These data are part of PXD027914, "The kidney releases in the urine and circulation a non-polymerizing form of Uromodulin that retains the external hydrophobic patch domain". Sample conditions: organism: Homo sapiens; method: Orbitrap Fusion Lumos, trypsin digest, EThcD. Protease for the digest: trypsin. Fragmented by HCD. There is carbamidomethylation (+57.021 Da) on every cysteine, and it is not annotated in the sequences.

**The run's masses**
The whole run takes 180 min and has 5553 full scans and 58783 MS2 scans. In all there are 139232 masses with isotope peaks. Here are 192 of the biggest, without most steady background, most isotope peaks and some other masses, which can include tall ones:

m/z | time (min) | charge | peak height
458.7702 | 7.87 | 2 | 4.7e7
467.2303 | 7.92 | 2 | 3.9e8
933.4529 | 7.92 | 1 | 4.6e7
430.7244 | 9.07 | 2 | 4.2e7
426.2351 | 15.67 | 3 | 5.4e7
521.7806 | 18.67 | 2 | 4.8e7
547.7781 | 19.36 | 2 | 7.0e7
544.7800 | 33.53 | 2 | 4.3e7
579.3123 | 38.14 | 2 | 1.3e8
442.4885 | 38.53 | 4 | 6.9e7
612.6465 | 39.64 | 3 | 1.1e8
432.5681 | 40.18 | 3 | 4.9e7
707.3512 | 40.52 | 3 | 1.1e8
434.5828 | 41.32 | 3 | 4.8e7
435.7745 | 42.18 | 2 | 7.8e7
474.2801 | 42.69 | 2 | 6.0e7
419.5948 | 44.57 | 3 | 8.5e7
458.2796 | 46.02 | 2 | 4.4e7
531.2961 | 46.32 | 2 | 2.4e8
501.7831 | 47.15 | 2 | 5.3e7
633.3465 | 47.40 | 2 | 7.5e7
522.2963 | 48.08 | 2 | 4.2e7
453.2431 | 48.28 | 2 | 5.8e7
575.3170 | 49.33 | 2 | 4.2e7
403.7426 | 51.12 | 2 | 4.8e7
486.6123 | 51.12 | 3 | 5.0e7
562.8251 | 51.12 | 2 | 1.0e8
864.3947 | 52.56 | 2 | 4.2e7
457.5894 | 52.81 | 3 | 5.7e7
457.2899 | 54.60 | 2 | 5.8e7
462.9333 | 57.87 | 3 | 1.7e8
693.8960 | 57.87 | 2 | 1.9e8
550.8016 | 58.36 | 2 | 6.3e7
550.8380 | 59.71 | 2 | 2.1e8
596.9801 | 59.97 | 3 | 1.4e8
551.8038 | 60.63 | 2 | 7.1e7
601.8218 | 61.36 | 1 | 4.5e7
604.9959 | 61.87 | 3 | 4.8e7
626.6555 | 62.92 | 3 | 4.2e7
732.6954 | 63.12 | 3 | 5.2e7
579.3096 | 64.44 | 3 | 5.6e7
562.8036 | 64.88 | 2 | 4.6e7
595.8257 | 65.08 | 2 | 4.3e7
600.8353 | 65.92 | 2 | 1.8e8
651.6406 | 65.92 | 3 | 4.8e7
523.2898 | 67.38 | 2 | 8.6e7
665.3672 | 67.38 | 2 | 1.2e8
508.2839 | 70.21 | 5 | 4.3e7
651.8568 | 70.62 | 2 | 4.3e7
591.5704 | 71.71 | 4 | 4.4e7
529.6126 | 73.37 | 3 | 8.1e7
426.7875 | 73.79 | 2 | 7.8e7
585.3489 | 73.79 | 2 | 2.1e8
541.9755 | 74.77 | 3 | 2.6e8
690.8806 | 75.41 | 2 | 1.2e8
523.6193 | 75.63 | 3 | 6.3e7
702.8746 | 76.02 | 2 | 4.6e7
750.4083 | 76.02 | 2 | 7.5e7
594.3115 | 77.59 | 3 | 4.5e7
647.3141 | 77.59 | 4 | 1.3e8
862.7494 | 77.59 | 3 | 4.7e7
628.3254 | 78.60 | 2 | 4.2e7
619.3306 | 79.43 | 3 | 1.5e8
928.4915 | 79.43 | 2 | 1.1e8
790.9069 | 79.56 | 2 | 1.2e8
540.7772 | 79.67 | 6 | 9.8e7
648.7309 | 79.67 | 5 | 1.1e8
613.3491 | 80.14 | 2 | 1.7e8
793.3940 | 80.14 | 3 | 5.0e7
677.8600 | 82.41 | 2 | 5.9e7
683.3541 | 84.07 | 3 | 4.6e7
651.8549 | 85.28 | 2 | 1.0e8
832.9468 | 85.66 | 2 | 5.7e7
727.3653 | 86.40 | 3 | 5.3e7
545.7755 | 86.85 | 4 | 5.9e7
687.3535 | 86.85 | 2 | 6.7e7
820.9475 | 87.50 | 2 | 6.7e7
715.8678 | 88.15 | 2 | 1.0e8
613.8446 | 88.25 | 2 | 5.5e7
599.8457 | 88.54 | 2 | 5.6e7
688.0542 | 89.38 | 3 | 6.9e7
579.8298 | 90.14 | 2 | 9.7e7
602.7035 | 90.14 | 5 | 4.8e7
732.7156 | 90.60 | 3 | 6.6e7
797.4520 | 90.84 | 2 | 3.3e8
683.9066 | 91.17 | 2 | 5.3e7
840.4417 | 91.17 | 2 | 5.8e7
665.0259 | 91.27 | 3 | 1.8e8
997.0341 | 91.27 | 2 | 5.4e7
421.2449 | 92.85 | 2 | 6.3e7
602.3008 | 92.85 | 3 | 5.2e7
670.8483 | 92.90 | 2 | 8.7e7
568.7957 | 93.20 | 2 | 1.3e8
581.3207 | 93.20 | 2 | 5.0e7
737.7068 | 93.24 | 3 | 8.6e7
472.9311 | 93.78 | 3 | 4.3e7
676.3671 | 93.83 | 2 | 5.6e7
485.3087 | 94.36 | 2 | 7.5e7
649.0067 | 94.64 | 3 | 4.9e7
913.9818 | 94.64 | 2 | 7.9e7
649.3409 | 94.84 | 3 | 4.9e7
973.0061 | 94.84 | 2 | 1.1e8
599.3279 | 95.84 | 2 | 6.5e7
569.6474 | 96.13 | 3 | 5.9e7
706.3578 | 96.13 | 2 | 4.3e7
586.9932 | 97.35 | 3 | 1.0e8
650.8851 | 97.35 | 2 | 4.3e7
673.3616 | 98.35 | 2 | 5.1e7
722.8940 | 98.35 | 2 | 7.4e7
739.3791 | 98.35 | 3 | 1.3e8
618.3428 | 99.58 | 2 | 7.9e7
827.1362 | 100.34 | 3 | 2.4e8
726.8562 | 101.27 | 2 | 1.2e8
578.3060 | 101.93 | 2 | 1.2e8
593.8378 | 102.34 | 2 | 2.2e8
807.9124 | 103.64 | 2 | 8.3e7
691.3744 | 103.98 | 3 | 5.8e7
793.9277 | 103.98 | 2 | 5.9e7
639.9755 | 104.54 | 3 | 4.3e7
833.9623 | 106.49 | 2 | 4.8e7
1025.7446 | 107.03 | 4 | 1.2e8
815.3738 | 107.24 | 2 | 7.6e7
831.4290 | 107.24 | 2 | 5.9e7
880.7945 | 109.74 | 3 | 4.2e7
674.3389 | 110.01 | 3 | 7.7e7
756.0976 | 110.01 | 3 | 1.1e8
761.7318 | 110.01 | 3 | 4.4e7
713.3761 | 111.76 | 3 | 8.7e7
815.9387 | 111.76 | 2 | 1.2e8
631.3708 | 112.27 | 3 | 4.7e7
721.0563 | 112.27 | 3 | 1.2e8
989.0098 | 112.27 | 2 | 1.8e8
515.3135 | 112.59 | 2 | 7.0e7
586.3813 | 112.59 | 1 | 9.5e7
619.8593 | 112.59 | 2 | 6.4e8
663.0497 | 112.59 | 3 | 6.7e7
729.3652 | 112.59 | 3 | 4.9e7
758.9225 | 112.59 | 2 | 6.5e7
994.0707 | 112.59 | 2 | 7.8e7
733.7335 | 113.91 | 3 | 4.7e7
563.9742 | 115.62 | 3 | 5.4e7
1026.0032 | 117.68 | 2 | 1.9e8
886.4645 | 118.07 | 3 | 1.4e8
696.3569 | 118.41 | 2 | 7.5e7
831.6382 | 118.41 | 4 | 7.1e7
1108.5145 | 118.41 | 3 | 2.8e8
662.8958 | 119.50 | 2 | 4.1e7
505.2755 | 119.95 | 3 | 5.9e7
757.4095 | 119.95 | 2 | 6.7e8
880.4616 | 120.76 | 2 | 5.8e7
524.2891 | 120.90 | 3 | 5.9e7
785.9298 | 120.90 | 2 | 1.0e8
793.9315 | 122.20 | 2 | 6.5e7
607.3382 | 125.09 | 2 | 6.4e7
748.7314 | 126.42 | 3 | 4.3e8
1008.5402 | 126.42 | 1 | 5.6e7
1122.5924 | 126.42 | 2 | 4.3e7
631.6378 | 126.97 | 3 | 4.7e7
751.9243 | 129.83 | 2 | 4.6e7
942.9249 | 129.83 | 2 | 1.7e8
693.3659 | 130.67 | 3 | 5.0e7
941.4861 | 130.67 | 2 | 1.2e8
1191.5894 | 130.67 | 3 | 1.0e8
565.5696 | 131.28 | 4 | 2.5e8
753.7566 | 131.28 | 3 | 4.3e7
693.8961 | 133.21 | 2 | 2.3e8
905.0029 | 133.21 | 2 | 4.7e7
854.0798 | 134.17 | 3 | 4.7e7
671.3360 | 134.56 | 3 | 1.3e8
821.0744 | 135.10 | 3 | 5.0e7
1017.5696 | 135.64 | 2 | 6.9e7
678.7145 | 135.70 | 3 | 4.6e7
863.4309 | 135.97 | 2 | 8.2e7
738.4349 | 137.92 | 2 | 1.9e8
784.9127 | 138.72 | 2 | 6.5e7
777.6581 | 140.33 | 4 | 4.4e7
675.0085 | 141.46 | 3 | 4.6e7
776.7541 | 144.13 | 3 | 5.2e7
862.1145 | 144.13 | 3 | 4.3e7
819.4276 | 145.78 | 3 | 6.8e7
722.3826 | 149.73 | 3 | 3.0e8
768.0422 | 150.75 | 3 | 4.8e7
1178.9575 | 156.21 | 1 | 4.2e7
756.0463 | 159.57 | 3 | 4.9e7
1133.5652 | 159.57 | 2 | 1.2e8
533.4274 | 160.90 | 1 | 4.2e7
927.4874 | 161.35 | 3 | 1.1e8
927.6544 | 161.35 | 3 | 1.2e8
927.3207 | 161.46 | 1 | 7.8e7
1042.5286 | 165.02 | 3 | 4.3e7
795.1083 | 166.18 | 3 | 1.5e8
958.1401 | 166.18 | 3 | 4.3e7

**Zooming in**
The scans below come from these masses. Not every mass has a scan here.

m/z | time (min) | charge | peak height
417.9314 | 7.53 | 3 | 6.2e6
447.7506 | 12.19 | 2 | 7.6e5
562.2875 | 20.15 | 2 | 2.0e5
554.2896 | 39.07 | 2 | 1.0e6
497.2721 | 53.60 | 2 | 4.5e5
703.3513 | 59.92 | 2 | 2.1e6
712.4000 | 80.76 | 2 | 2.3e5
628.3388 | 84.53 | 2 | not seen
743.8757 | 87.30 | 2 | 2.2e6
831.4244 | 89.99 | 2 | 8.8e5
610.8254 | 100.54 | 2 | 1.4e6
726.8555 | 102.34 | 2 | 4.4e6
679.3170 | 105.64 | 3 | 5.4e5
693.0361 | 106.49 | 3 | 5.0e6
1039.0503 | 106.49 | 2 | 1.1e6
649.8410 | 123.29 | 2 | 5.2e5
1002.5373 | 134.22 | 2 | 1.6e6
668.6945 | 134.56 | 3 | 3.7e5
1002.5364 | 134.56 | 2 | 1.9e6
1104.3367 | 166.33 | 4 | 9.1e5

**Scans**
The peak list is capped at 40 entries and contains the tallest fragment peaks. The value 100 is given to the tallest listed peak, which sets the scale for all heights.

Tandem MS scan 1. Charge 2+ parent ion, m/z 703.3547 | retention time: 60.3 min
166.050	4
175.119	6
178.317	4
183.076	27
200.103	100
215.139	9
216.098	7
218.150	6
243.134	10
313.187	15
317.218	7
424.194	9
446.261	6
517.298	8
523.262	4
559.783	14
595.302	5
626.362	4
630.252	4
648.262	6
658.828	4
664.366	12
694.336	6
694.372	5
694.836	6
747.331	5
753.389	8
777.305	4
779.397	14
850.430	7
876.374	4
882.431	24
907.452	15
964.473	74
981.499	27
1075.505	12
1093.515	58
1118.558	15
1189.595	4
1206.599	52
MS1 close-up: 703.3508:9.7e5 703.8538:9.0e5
Peaks accounted for:
b2-NH3: 183.076
b2: 200.103
internal IE-CO: 215.139
y2: 218.150
internal IE: 243.134
b3: 313.187
y3: 317.218
y4: 446.261
y5: 517.298
y13-H2O^2+: 658.828
y6: 664.366
prec-NH3^2+: 694.836
y7: 779.397
y8: 850.430
y9: 907.452
y10: 964.473
y11-H2O: 1075.505
y11: 1093.515
y12: 1206.599
First choice: AQIEGGADFAEVAK
Conf.: 99%

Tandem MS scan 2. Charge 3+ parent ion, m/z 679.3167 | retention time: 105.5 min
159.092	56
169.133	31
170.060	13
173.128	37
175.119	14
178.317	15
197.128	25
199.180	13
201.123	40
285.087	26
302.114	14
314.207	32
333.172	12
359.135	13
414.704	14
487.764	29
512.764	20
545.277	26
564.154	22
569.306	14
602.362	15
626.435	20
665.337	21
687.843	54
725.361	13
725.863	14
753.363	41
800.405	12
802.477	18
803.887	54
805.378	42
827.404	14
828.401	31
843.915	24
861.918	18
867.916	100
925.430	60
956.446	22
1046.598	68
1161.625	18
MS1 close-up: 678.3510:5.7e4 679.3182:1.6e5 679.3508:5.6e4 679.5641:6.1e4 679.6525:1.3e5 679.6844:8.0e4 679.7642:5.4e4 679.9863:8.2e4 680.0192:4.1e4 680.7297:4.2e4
Peaks accounted for:
W immonium: 159.092
y1: 175.119
b2: 302.114
b3: 359.135
y8^2+: 487.764
y9^2+: 545.277
y12^2+: 687.843
y13^2+: 753.363
y14^2+: 803.887
y16^2+: 867.916
y17^2+: 925.430
First choice: WDGATMGLDDMINEGVRR
Conf.: 99%

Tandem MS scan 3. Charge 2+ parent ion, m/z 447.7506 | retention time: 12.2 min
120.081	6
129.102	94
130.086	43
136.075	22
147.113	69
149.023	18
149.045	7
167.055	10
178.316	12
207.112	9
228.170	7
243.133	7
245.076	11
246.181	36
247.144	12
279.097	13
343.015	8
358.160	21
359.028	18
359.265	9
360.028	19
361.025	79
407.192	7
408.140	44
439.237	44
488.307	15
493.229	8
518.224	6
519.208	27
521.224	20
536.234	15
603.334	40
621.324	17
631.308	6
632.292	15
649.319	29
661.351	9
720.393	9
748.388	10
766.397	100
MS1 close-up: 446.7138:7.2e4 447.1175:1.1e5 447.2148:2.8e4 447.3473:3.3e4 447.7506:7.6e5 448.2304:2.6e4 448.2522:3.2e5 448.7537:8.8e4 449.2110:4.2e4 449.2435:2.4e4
Peaks accounted for:
y1-H2O: 129.102
y1-NH3: 130.086
Y immonium: 136.075
y1: 147.113
y2-H2O: 228.170
internal EI: 243.133
internal DE: 245.076
y2: 246.181
internal YD: 279.097
internal DEI: 358.160
y3: 359.265
b3: 407.192
internal YDE: 408.140
prec-NH3^2+: 439.237
y4: 488.307
b4-H2O: 518.224
b4-NH3: 519.208
internal YDEI: 521.224
b4: 536.234
y5: 603.334
a5: 621.324
b5-H2O: 631.308
b5-NH3: 632.292
b5: 649.319
a6: 720.393
b6: 748.388
y6: 766.397
First choice: KYDEIVK
Conf.: 99%

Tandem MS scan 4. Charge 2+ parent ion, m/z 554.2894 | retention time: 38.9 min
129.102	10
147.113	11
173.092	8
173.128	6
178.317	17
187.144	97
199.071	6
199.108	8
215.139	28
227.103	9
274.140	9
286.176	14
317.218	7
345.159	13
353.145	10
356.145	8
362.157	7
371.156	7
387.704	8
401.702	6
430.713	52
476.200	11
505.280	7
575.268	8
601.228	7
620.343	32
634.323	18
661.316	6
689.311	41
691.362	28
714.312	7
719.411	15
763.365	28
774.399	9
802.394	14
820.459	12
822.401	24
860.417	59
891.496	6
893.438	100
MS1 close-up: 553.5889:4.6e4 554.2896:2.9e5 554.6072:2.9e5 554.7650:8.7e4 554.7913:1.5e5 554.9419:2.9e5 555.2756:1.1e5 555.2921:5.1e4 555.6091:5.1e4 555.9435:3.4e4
Peaks accounted for:
y1-H2O: 129.102
y1: 147.113
a2: 187.144
b2: 215.139
b3: 286.176
y3: 317.218
y7: 691.362
y8: 822.401
y9: 893.438
First choice: TIAMGSTEGLK
Conf.: 99%
Likely also present: SHHNVGGLPEEMNLK/3 at m/z 554.61, with b3 362.157, b4 476.200, y4 505.280, b5 575.268, y5 634.323, b7 689.311, y6 763.365, b8 802.394, y7 860.417

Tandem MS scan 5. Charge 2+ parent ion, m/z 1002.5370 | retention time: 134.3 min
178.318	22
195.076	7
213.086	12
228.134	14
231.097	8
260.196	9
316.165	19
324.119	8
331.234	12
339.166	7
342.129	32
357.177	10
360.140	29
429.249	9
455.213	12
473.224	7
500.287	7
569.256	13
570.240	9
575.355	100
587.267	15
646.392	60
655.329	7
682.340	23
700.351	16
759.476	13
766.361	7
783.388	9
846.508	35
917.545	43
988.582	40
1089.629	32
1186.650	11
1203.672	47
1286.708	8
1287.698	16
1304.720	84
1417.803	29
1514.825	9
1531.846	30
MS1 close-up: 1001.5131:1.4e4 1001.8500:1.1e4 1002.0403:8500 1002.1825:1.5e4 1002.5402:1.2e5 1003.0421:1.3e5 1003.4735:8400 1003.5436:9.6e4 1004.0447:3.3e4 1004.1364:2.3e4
Peaks accounted for:
b2-H2O: 213.086
internal LN: 228.134
b2: 231.097
y2: 260.196
internal APF: 316.165
y3: 331.234
internal ELN-H2O: 339.166
b3-H2O: 342.129
internal ELN: 357.177
b3: 360.140
internal IAPF: 429.249
b4-H2O: 455.213
b4: 473.224
b5-H2O: 569.256
b5-NH3: 570.240
y5: 575.355
b5: 587.267
y6: 646.392
b6-H2O: 682.340
b6: 700.351
y7: 759.476
b7-H2O: 783.388
y8: 846.508
y9: 917.545
y10: 988.582
y11: 1089.629
y12-NH3: 1186.650
y12: 1203.672
y13-H2O: 1286.708
y13-NH3: 1287.698
y13: 1304.720
y14: 1417.803
y15-NH3: 1514.825
y15: 1531.846
First choice: ETELNLTNTAASIAPFAIK
Conf.: 99%

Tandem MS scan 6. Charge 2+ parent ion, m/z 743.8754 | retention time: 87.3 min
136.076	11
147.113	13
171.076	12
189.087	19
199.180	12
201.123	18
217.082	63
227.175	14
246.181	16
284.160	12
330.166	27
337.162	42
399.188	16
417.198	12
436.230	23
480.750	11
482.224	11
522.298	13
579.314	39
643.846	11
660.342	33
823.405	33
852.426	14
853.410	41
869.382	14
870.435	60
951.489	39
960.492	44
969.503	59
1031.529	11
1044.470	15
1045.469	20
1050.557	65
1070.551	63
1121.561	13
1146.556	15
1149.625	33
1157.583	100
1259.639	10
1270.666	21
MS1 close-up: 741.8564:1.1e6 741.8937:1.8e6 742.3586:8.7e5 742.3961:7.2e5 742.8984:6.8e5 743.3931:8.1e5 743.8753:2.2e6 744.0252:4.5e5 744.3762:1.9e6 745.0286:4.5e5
Peaks accounted for:
Y immonium: 136.076
y1: 147.113
a2: 189.087
internal LS: 201.123
b2: 217.082
y2: 246.181
b3: 330.166
b4-H2O: 399.188
b4: 417.198
y4: 522.298
y5: 579.314
y7-H2O: 852.426
y7-NH3: 853.410
y7: 870.435
y8-H2O: 951.489
y8: 969.503
y9: 1070.551
y10: 1157.583
y11: 1270.666
First choice: TDLSTVQYGFEVK
Conf.: 99%

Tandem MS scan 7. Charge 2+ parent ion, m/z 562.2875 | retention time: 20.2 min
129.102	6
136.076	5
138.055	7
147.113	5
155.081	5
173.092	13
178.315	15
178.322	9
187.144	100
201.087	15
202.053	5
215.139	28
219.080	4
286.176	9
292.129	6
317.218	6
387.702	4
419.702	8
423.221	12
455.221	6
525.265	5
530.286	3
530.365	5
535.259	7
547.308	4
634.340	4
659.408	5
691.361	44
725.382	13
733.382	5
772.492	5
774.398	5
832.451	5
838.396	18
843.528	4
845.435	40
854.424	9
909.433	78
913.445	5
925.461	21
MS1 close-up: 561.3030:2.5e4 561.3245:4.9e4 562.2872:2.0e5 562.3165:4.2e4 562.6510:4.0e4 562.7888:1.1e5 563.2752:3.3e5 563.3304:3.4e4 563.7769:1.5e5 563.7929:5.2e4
Compared with scan 4, the neutral mass is about 16.00 Da heavier. The peaks in common include that scan's b2, b3, y1, y3 and y7. Moved by the same mass: that scan's y8 to 838.396, y9 to 909.433.
Peaks accounted for:
y1-H2O: 129.102
y1: 147.113
a2: 187.144
b2: 215.139
internal AM(+15.99): 219.080
b3: 286.176
y3: 317.218
y8-CH4SO^2+: 387.702
y8^2+: 419.702
y9-CH4SO^2+: 423.221
y9^2+: 455.221
y5-NH3: 530.286
y5: 547.308
y6: 634.340
y7: 691.361
y8-CH4SO: 774.398
y8: 838.396
y9-CH4SO: 845.435
y9: 909.433
First choice: TIAM(+15.99)GSTEGLK
Conf.: 99%
Likely also present: TGRNPSTGAAIEIAAKK/3 at m/z 562.32, with y5 530.365, y6 659.408, y7 772.492, y8 843.528, b10 913.445

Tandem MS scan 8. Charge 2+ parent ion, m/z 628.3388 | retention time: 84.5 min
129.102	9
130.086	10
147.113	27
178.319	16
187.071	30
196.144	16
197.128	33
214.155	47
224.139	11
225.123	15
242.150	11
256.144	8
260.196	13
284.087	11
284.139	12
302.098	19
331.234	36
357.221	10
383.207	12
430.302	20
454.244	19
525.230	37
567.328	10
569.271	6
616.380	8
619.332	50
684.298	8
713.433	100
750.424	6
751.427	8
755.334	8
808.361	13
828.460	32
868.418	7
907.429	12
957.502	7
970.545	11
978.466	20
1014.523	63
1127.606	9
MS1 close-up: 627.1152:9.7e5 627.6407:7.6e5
Peaks accounted for:
y1-H2O: 129.102
y1-NH3: 130.086
y1: 147.113
internal GE: 187.071
a2: 214.155
b2-H2O: 224.139
b2-NH3: 225.123
b2: 242.150
internal PW-CO: 256.144
y2: 260.196
internal GED-H2O: 284.087
internal PW: 284.139
internal GED: 302.098
y3: 331.234
y6^2+: 357.221
internal PWV: 383.207
y4: 430.302
internal PWVA: 454.244
b5-H2O: 525.230
internal PWVAI: 567.328
y5: 616.380
prec-H2O^2+: 619.332
y6: 713.433
b7-H2O: 808.361
y7: 828.460
b8-H2O: 907.429
y8: 957.502
b9-H2O: 978.466
y9: 1014.523
y10: 1127.606
First choice: QLGEDPWVAIK
Conf.: 99%

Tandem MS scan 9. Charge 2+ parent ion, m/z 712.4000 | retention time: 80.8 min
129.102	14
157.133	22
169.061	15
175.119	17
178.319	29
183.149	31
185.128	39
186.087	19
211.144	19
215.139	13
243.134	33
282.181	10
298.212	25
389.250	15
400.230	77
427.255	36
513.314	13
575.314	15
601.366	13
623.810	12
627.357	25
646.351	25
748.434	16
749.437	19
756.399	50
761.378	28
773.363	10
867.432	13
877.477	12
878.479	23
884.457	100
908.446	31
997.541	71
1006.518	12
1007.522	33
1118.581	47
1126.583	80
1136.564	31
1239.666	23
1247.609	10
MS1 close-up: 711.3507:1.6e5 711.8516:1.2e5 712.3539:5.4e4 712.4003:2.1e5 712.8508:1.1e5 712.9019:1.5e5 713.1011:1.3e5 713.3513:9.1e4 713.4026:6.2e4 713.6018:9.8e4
Peaks accounted for:
a2: 157.133
y1: 175.119
internal LP-CO: 183.149
b2: 185.128
internal LP: 211.144
internal IE-CO: 215.139
internal IE: 243.134
b3: 298.212
y3: 400.230
b4: 427.255
y4: 513.314
y5: 627.357
y6: 756.399
y7-NH3: 867.432
y7: 884.457
y8: 997.541
y9: 1126.583
y10: 1239.666
First choice: ALIEIQENLPQR
Conf.: 99%
Likely also present: GQPLAYNKDNQEDKEPLFDAADTLR/4 at m/z 712.85, with b2 186.087, y3 389.250, y5 575.314, y6 646.351, y7 761.378, y8 908.446, y10 1118.581

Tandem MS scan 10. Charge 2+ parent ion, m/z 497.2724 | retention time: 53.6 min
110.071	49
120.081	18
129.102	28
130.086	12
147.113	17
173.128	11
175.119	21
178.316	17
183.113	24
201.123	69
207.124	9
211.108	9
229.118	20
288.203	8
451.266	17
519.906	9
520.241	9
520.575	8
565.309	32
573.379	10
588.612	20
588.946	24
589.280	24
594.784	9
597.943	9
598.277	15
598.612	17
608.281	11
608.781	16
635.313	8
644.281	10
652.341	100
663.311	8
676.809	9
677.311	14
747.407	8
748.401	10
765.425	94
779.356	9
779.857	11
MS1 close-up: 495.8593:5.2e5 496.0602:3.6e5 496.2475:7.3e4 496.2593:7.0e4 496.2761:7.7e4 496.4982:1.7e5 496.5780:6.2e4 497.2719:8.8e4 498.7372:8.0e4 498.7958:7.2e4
Peaks accounted for:
y1: 175.119
a2: 201.123
b2-H2O: 211.108
b2: 229.118
y2: 288.203
y3: 451.266
y4: 565.309
y5-NH3: 635.313
y5: 652.341
y6-H2O: 747.407
y6-NH3: 748.401
y6: 765.425
First choice: EVLSNYIR
Conf.: 99%

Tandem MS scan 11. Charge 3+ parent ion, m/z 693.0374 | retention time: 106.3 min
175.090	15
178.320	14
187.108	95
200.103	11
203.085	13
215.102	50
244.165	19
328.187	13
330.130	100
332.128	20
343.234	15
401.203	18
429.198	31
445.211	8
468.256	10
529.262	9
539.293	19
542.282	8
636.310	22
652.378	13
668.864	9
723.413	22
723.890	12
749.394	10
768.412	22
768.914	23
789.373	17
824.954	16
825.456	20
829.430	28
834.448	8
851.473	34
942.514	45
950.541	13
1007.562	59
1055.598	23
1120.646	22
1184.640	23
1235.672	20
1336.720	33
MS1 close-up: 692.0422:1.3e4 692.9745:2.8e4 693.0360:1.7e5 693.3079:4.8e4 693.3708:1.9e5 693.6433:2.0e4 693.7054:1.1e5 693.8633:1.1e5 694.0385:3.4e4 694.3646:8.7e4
Peaks accounted for:
a2: 187.108
internal AQ: 200.103
b2: 215.102
y2: 244.165
internal DVI: 328.187
b3: 330.130
a4: 401.203
b4: 429.198
y4: 468.256
y5: 539.293
b5: 542.282
y6: 652.378
y13^2+: 668.864
y7: 723.413
y14-H2O^2+: 723.890
y15^2+: 768.412
y15^2+ 13C: 768.914
y16^2+: 824.954
y16^2+ 13C: 825.456
y8-NH3: 834.448
y8: 851.473
y9: 950.541
y10: 1007.562
y11: 1120.646
y12: 1235.672
y13: 1336.720
First choice: DVDVIAQTDLGVQALASHPK
Conf.: 85%
Competing matches: DVDVLAQTDLGVQALASHPK [15%]
The I/L forms fit the peaks equally well.
Likely also present: AMEIIDELEPVK/2 at m/z 693.86, with b2 203.085, b3 332.128, y3 343.234, b4 445.211, y7 829.430, y8 942.514, y9 1055.598, y10 1184.640

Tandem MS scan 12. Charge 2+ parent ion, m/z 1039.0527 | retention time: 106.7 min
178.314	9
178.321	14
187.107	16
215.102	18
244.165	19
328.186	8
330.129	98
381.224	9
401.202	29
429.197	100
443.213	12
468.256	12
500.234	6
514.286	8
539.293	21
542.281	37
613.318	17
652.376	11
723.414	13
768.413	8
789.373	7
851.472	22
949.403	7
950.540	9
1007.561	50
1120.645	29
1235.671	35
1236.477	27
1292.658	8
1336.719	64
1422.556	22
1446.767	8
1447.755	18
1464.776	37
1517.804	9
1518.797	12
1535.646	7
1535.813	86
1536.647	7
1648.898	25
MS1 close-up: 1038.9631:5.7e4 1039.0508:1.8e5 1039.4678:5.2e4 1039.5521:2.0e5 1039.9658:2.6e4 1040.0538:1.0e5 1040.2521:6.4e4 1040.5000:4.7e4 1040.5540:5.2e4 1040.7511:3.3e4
Same neutral mass as scan 11, in a different charge state and at about the same time. The peaks in common include scan 11's y7, y8, y9, y10, y11, y12, y13 and y15^2+.
Peaks accounted for:
a2: 187.107
b2: 215.102
y2: 244.165
internal DVI: 328.186
b3: 330.129
y3: 381.224
a4: 401.202
b4: 429.197
y4: 468.256
a5: 514.286
y5: 539.293
b5: 542.281
b6: 613.318
y6: 652.376
y7: 723.414
y15^2+: 768.413
y8: 851.472
y9: 950.540
y10: 1007.561
y11: 1120.645
y12: 1235.671
y13: 1336.719
y14-H2O: 1446.767
y14-NH3: 1447.755
y14: 1464.776
y15-H2O: 1517.804
y15-NH3: 1518.797
y15: 1535.813
y16: 1648.898
First choice: DVDVIAQTDLGVQALASHPK
Conf.: 85%
Competing matches: DVDVLAQTDLGVQALASHPK [15%]
The I/L forms fit the peaks equally well.

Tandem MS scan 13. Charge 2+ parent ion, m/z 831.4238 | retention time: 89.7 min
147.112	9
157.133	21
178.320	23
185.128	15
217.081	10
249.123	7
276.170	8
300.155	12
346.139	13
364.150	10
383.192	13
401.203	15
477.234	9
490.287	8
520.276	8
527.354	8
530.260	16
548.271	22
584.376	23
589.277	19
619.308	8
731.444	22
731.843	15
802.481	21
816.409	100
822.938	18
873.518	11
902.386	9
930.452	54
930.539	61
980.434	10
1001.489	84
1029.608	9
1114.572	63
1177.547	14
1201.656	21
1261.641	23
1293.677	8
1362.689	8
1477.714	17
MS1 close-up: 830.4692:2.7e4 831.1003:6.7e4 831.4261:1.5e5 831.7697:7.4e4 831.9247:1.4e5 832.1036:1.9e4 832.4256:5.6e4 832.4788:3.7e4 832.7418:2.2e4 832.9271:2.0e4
Peaks accounted for:
y1: 147.112
a2: 157.133
b2: 185.128
internal DT: 217.081
internal TF: 249.123
b3: 300.155
internal DTF-H2O: 346.139
internal DTF: 364.150
b4-H2O: 383.192
b4: 401.203
internal IDTF: 477.234
y4: 490.287
a5: 520.276
b5-H2O: 530.260
b5: 548.271
y7: 816.409
y8: 930.452
y9: 1001.489
y10: 1114.572
y11: 1261.641
y12: 1362.689
y13: 1477.714
First choice: AIDTFLANPNDETLK
Conf.: 99%

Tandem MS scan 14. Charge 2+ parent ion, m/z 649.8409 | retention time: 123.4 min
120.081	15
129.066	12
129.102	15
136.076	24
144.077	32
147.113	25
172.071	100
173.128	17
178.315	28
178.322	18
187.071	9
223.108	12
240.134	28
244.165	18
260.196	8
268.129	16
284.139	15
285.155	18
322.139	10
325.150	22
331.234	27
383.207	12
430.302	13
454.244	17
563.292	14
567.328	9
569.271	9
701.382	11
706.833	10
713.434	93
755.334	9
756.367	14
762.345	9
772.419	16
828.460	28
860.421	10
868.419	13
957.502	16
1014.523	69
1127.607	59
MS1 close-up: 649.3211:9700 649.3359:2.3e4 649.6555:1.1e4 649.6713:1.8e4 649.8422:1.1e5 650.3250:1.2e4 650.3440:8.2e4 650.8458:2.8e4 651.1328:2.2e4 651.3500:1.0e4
Against scan 8, the neutral mass is about 43.00 Da heavier. The peaks in common include that scan's y2, y3, y4, y6, y7, y8, y9 and y10. Shifted by that mass: scan 8's b2 to 285.155.
Peaks accounted for:
y1-H2O: 129.102
a1: 144.077
y1: 147.113
b1: 172.071
internal GE: 187.071
y2: 260.196
b2-NH3: 268.129
internal PW: 284.139
b2: 285.155
b3-NH3: 325.150
y3: 331.234
internal PWV: 383.207
y4: 430.302
internal PWVA: 454.244
internal PWVAI: 567.328
y6: 713.434
y7: 828.460
y8: 957.502
y9: 1014.523
y10: 1127.607
First choice: (+43.01)-QLGEDPWVAIK
Conf.: 80%

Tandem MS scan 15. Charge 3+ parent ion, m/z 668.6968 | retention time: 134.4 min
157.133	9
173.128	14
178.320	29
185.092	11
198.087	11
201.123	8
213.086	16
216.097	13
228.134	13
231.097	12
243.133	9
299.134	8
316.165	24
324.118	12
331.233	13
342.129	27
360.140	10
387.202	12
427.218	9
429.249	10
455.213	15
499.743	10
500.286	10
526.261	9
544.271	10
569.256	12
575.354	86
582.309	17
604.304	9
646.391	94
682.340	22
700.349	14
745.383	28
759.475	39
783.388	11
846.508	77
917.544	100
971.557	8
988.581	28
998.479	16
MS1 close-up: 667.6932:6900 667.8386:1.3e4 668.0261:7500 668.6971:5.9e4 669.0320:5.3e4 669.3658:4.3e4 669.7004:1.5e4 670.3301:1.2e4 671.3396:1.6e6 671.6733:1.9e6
The same neutral mass as scan 5, in a different charge state and at about the same time. The peaks in common include scan 5's b6, y3, y5, y6, y7, y8, y9 and y10.
Peaks accounted for:
internal SI-CO: 173.128
internal TN-H2O: 198.087
internal SI: 201.123
b2-H2O: 213.086
internal TN: 216.097
internal LN: 228.134
b2: 231.097
internal EL: 243.133
internal APF: 316.165
y3: 331.233
b3-H2O: 342.129
b3: 360.140
internal APFA: 387.202
internal IAPF: 429.249
b4-H2O: 455.213
b5-H2O: 569.256
y5: 575.354
y6: 646.391
b6-H2O: 682.340
b6: 700.349
y7: 759.475
b7-H2O: 783.388
y8: 846.508
y9: 917.544
y10-NH3: 971.557
y10: 988.581
b9-H2O: 998.479
First choice: ETELNLTNTAASIAPFAIK
Conf.: 99%

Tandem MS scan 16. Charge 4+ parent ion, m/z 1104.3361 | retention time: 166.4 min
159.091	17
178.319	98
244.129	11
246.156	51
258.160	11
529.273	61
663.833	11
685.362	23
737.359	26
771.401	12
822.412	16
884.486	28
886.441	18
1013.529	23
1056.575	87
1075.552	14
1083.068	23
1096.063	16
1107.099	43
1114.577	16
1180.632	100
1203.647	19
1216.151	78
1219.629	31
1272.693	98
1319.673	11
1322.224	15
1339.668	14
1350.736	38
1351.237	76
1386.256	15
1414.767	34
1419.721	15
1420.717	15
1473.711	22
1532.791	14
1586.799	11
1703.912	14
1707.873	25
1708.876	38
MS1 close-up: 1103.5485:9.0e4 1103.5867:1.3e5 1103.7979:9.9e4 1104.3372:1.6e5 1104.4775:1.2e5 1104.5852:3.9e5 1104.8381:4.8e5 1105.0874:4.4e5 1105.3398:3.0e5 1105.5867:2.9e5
Peaks accounted for: no assignments
First choice: unknown

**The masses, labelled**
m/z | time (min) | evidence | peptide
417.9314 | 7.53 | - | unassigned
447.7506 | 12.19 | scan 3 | KYDEIVK
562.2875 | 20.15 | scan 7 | TIAM(+15.99)GSTEGLK
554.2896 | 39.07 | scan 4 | TIAMGSTEGLK
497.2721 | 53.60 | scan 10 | EVLSNYIR
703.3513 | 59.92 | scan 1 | AQIEGGADFAEVAK
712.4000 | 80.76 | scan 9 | ALIEIQENLPQR
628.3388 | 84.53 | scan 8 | QLGEDPWVAIK
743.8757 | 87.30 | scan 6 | TDLSTVQYGFEVK
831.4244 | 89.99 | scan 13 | AIDTFLANPNDETLK
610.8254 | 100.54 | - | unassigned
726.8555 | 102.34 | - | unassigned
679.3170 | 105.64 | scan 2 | WDGATMGLDDMINEGVRR
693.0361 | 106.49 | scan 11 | DVDVIAQTDLGVQALASHPK
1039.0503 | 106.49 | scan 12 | DVDVIAQTDLGVQALASHPK
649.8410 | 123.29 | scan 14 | (+43.01)-QLGEDPWVAIK (uncertain)
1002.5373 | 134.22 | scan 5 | ETELNLTNTAASIAPFAIK
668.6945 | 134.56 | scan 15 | ETELNLTNTAASIAPFAIK
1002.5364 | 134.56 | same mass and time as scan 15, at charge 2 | ETELNLTNTAASIAPFAIK
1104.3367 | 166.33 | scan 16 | unassigned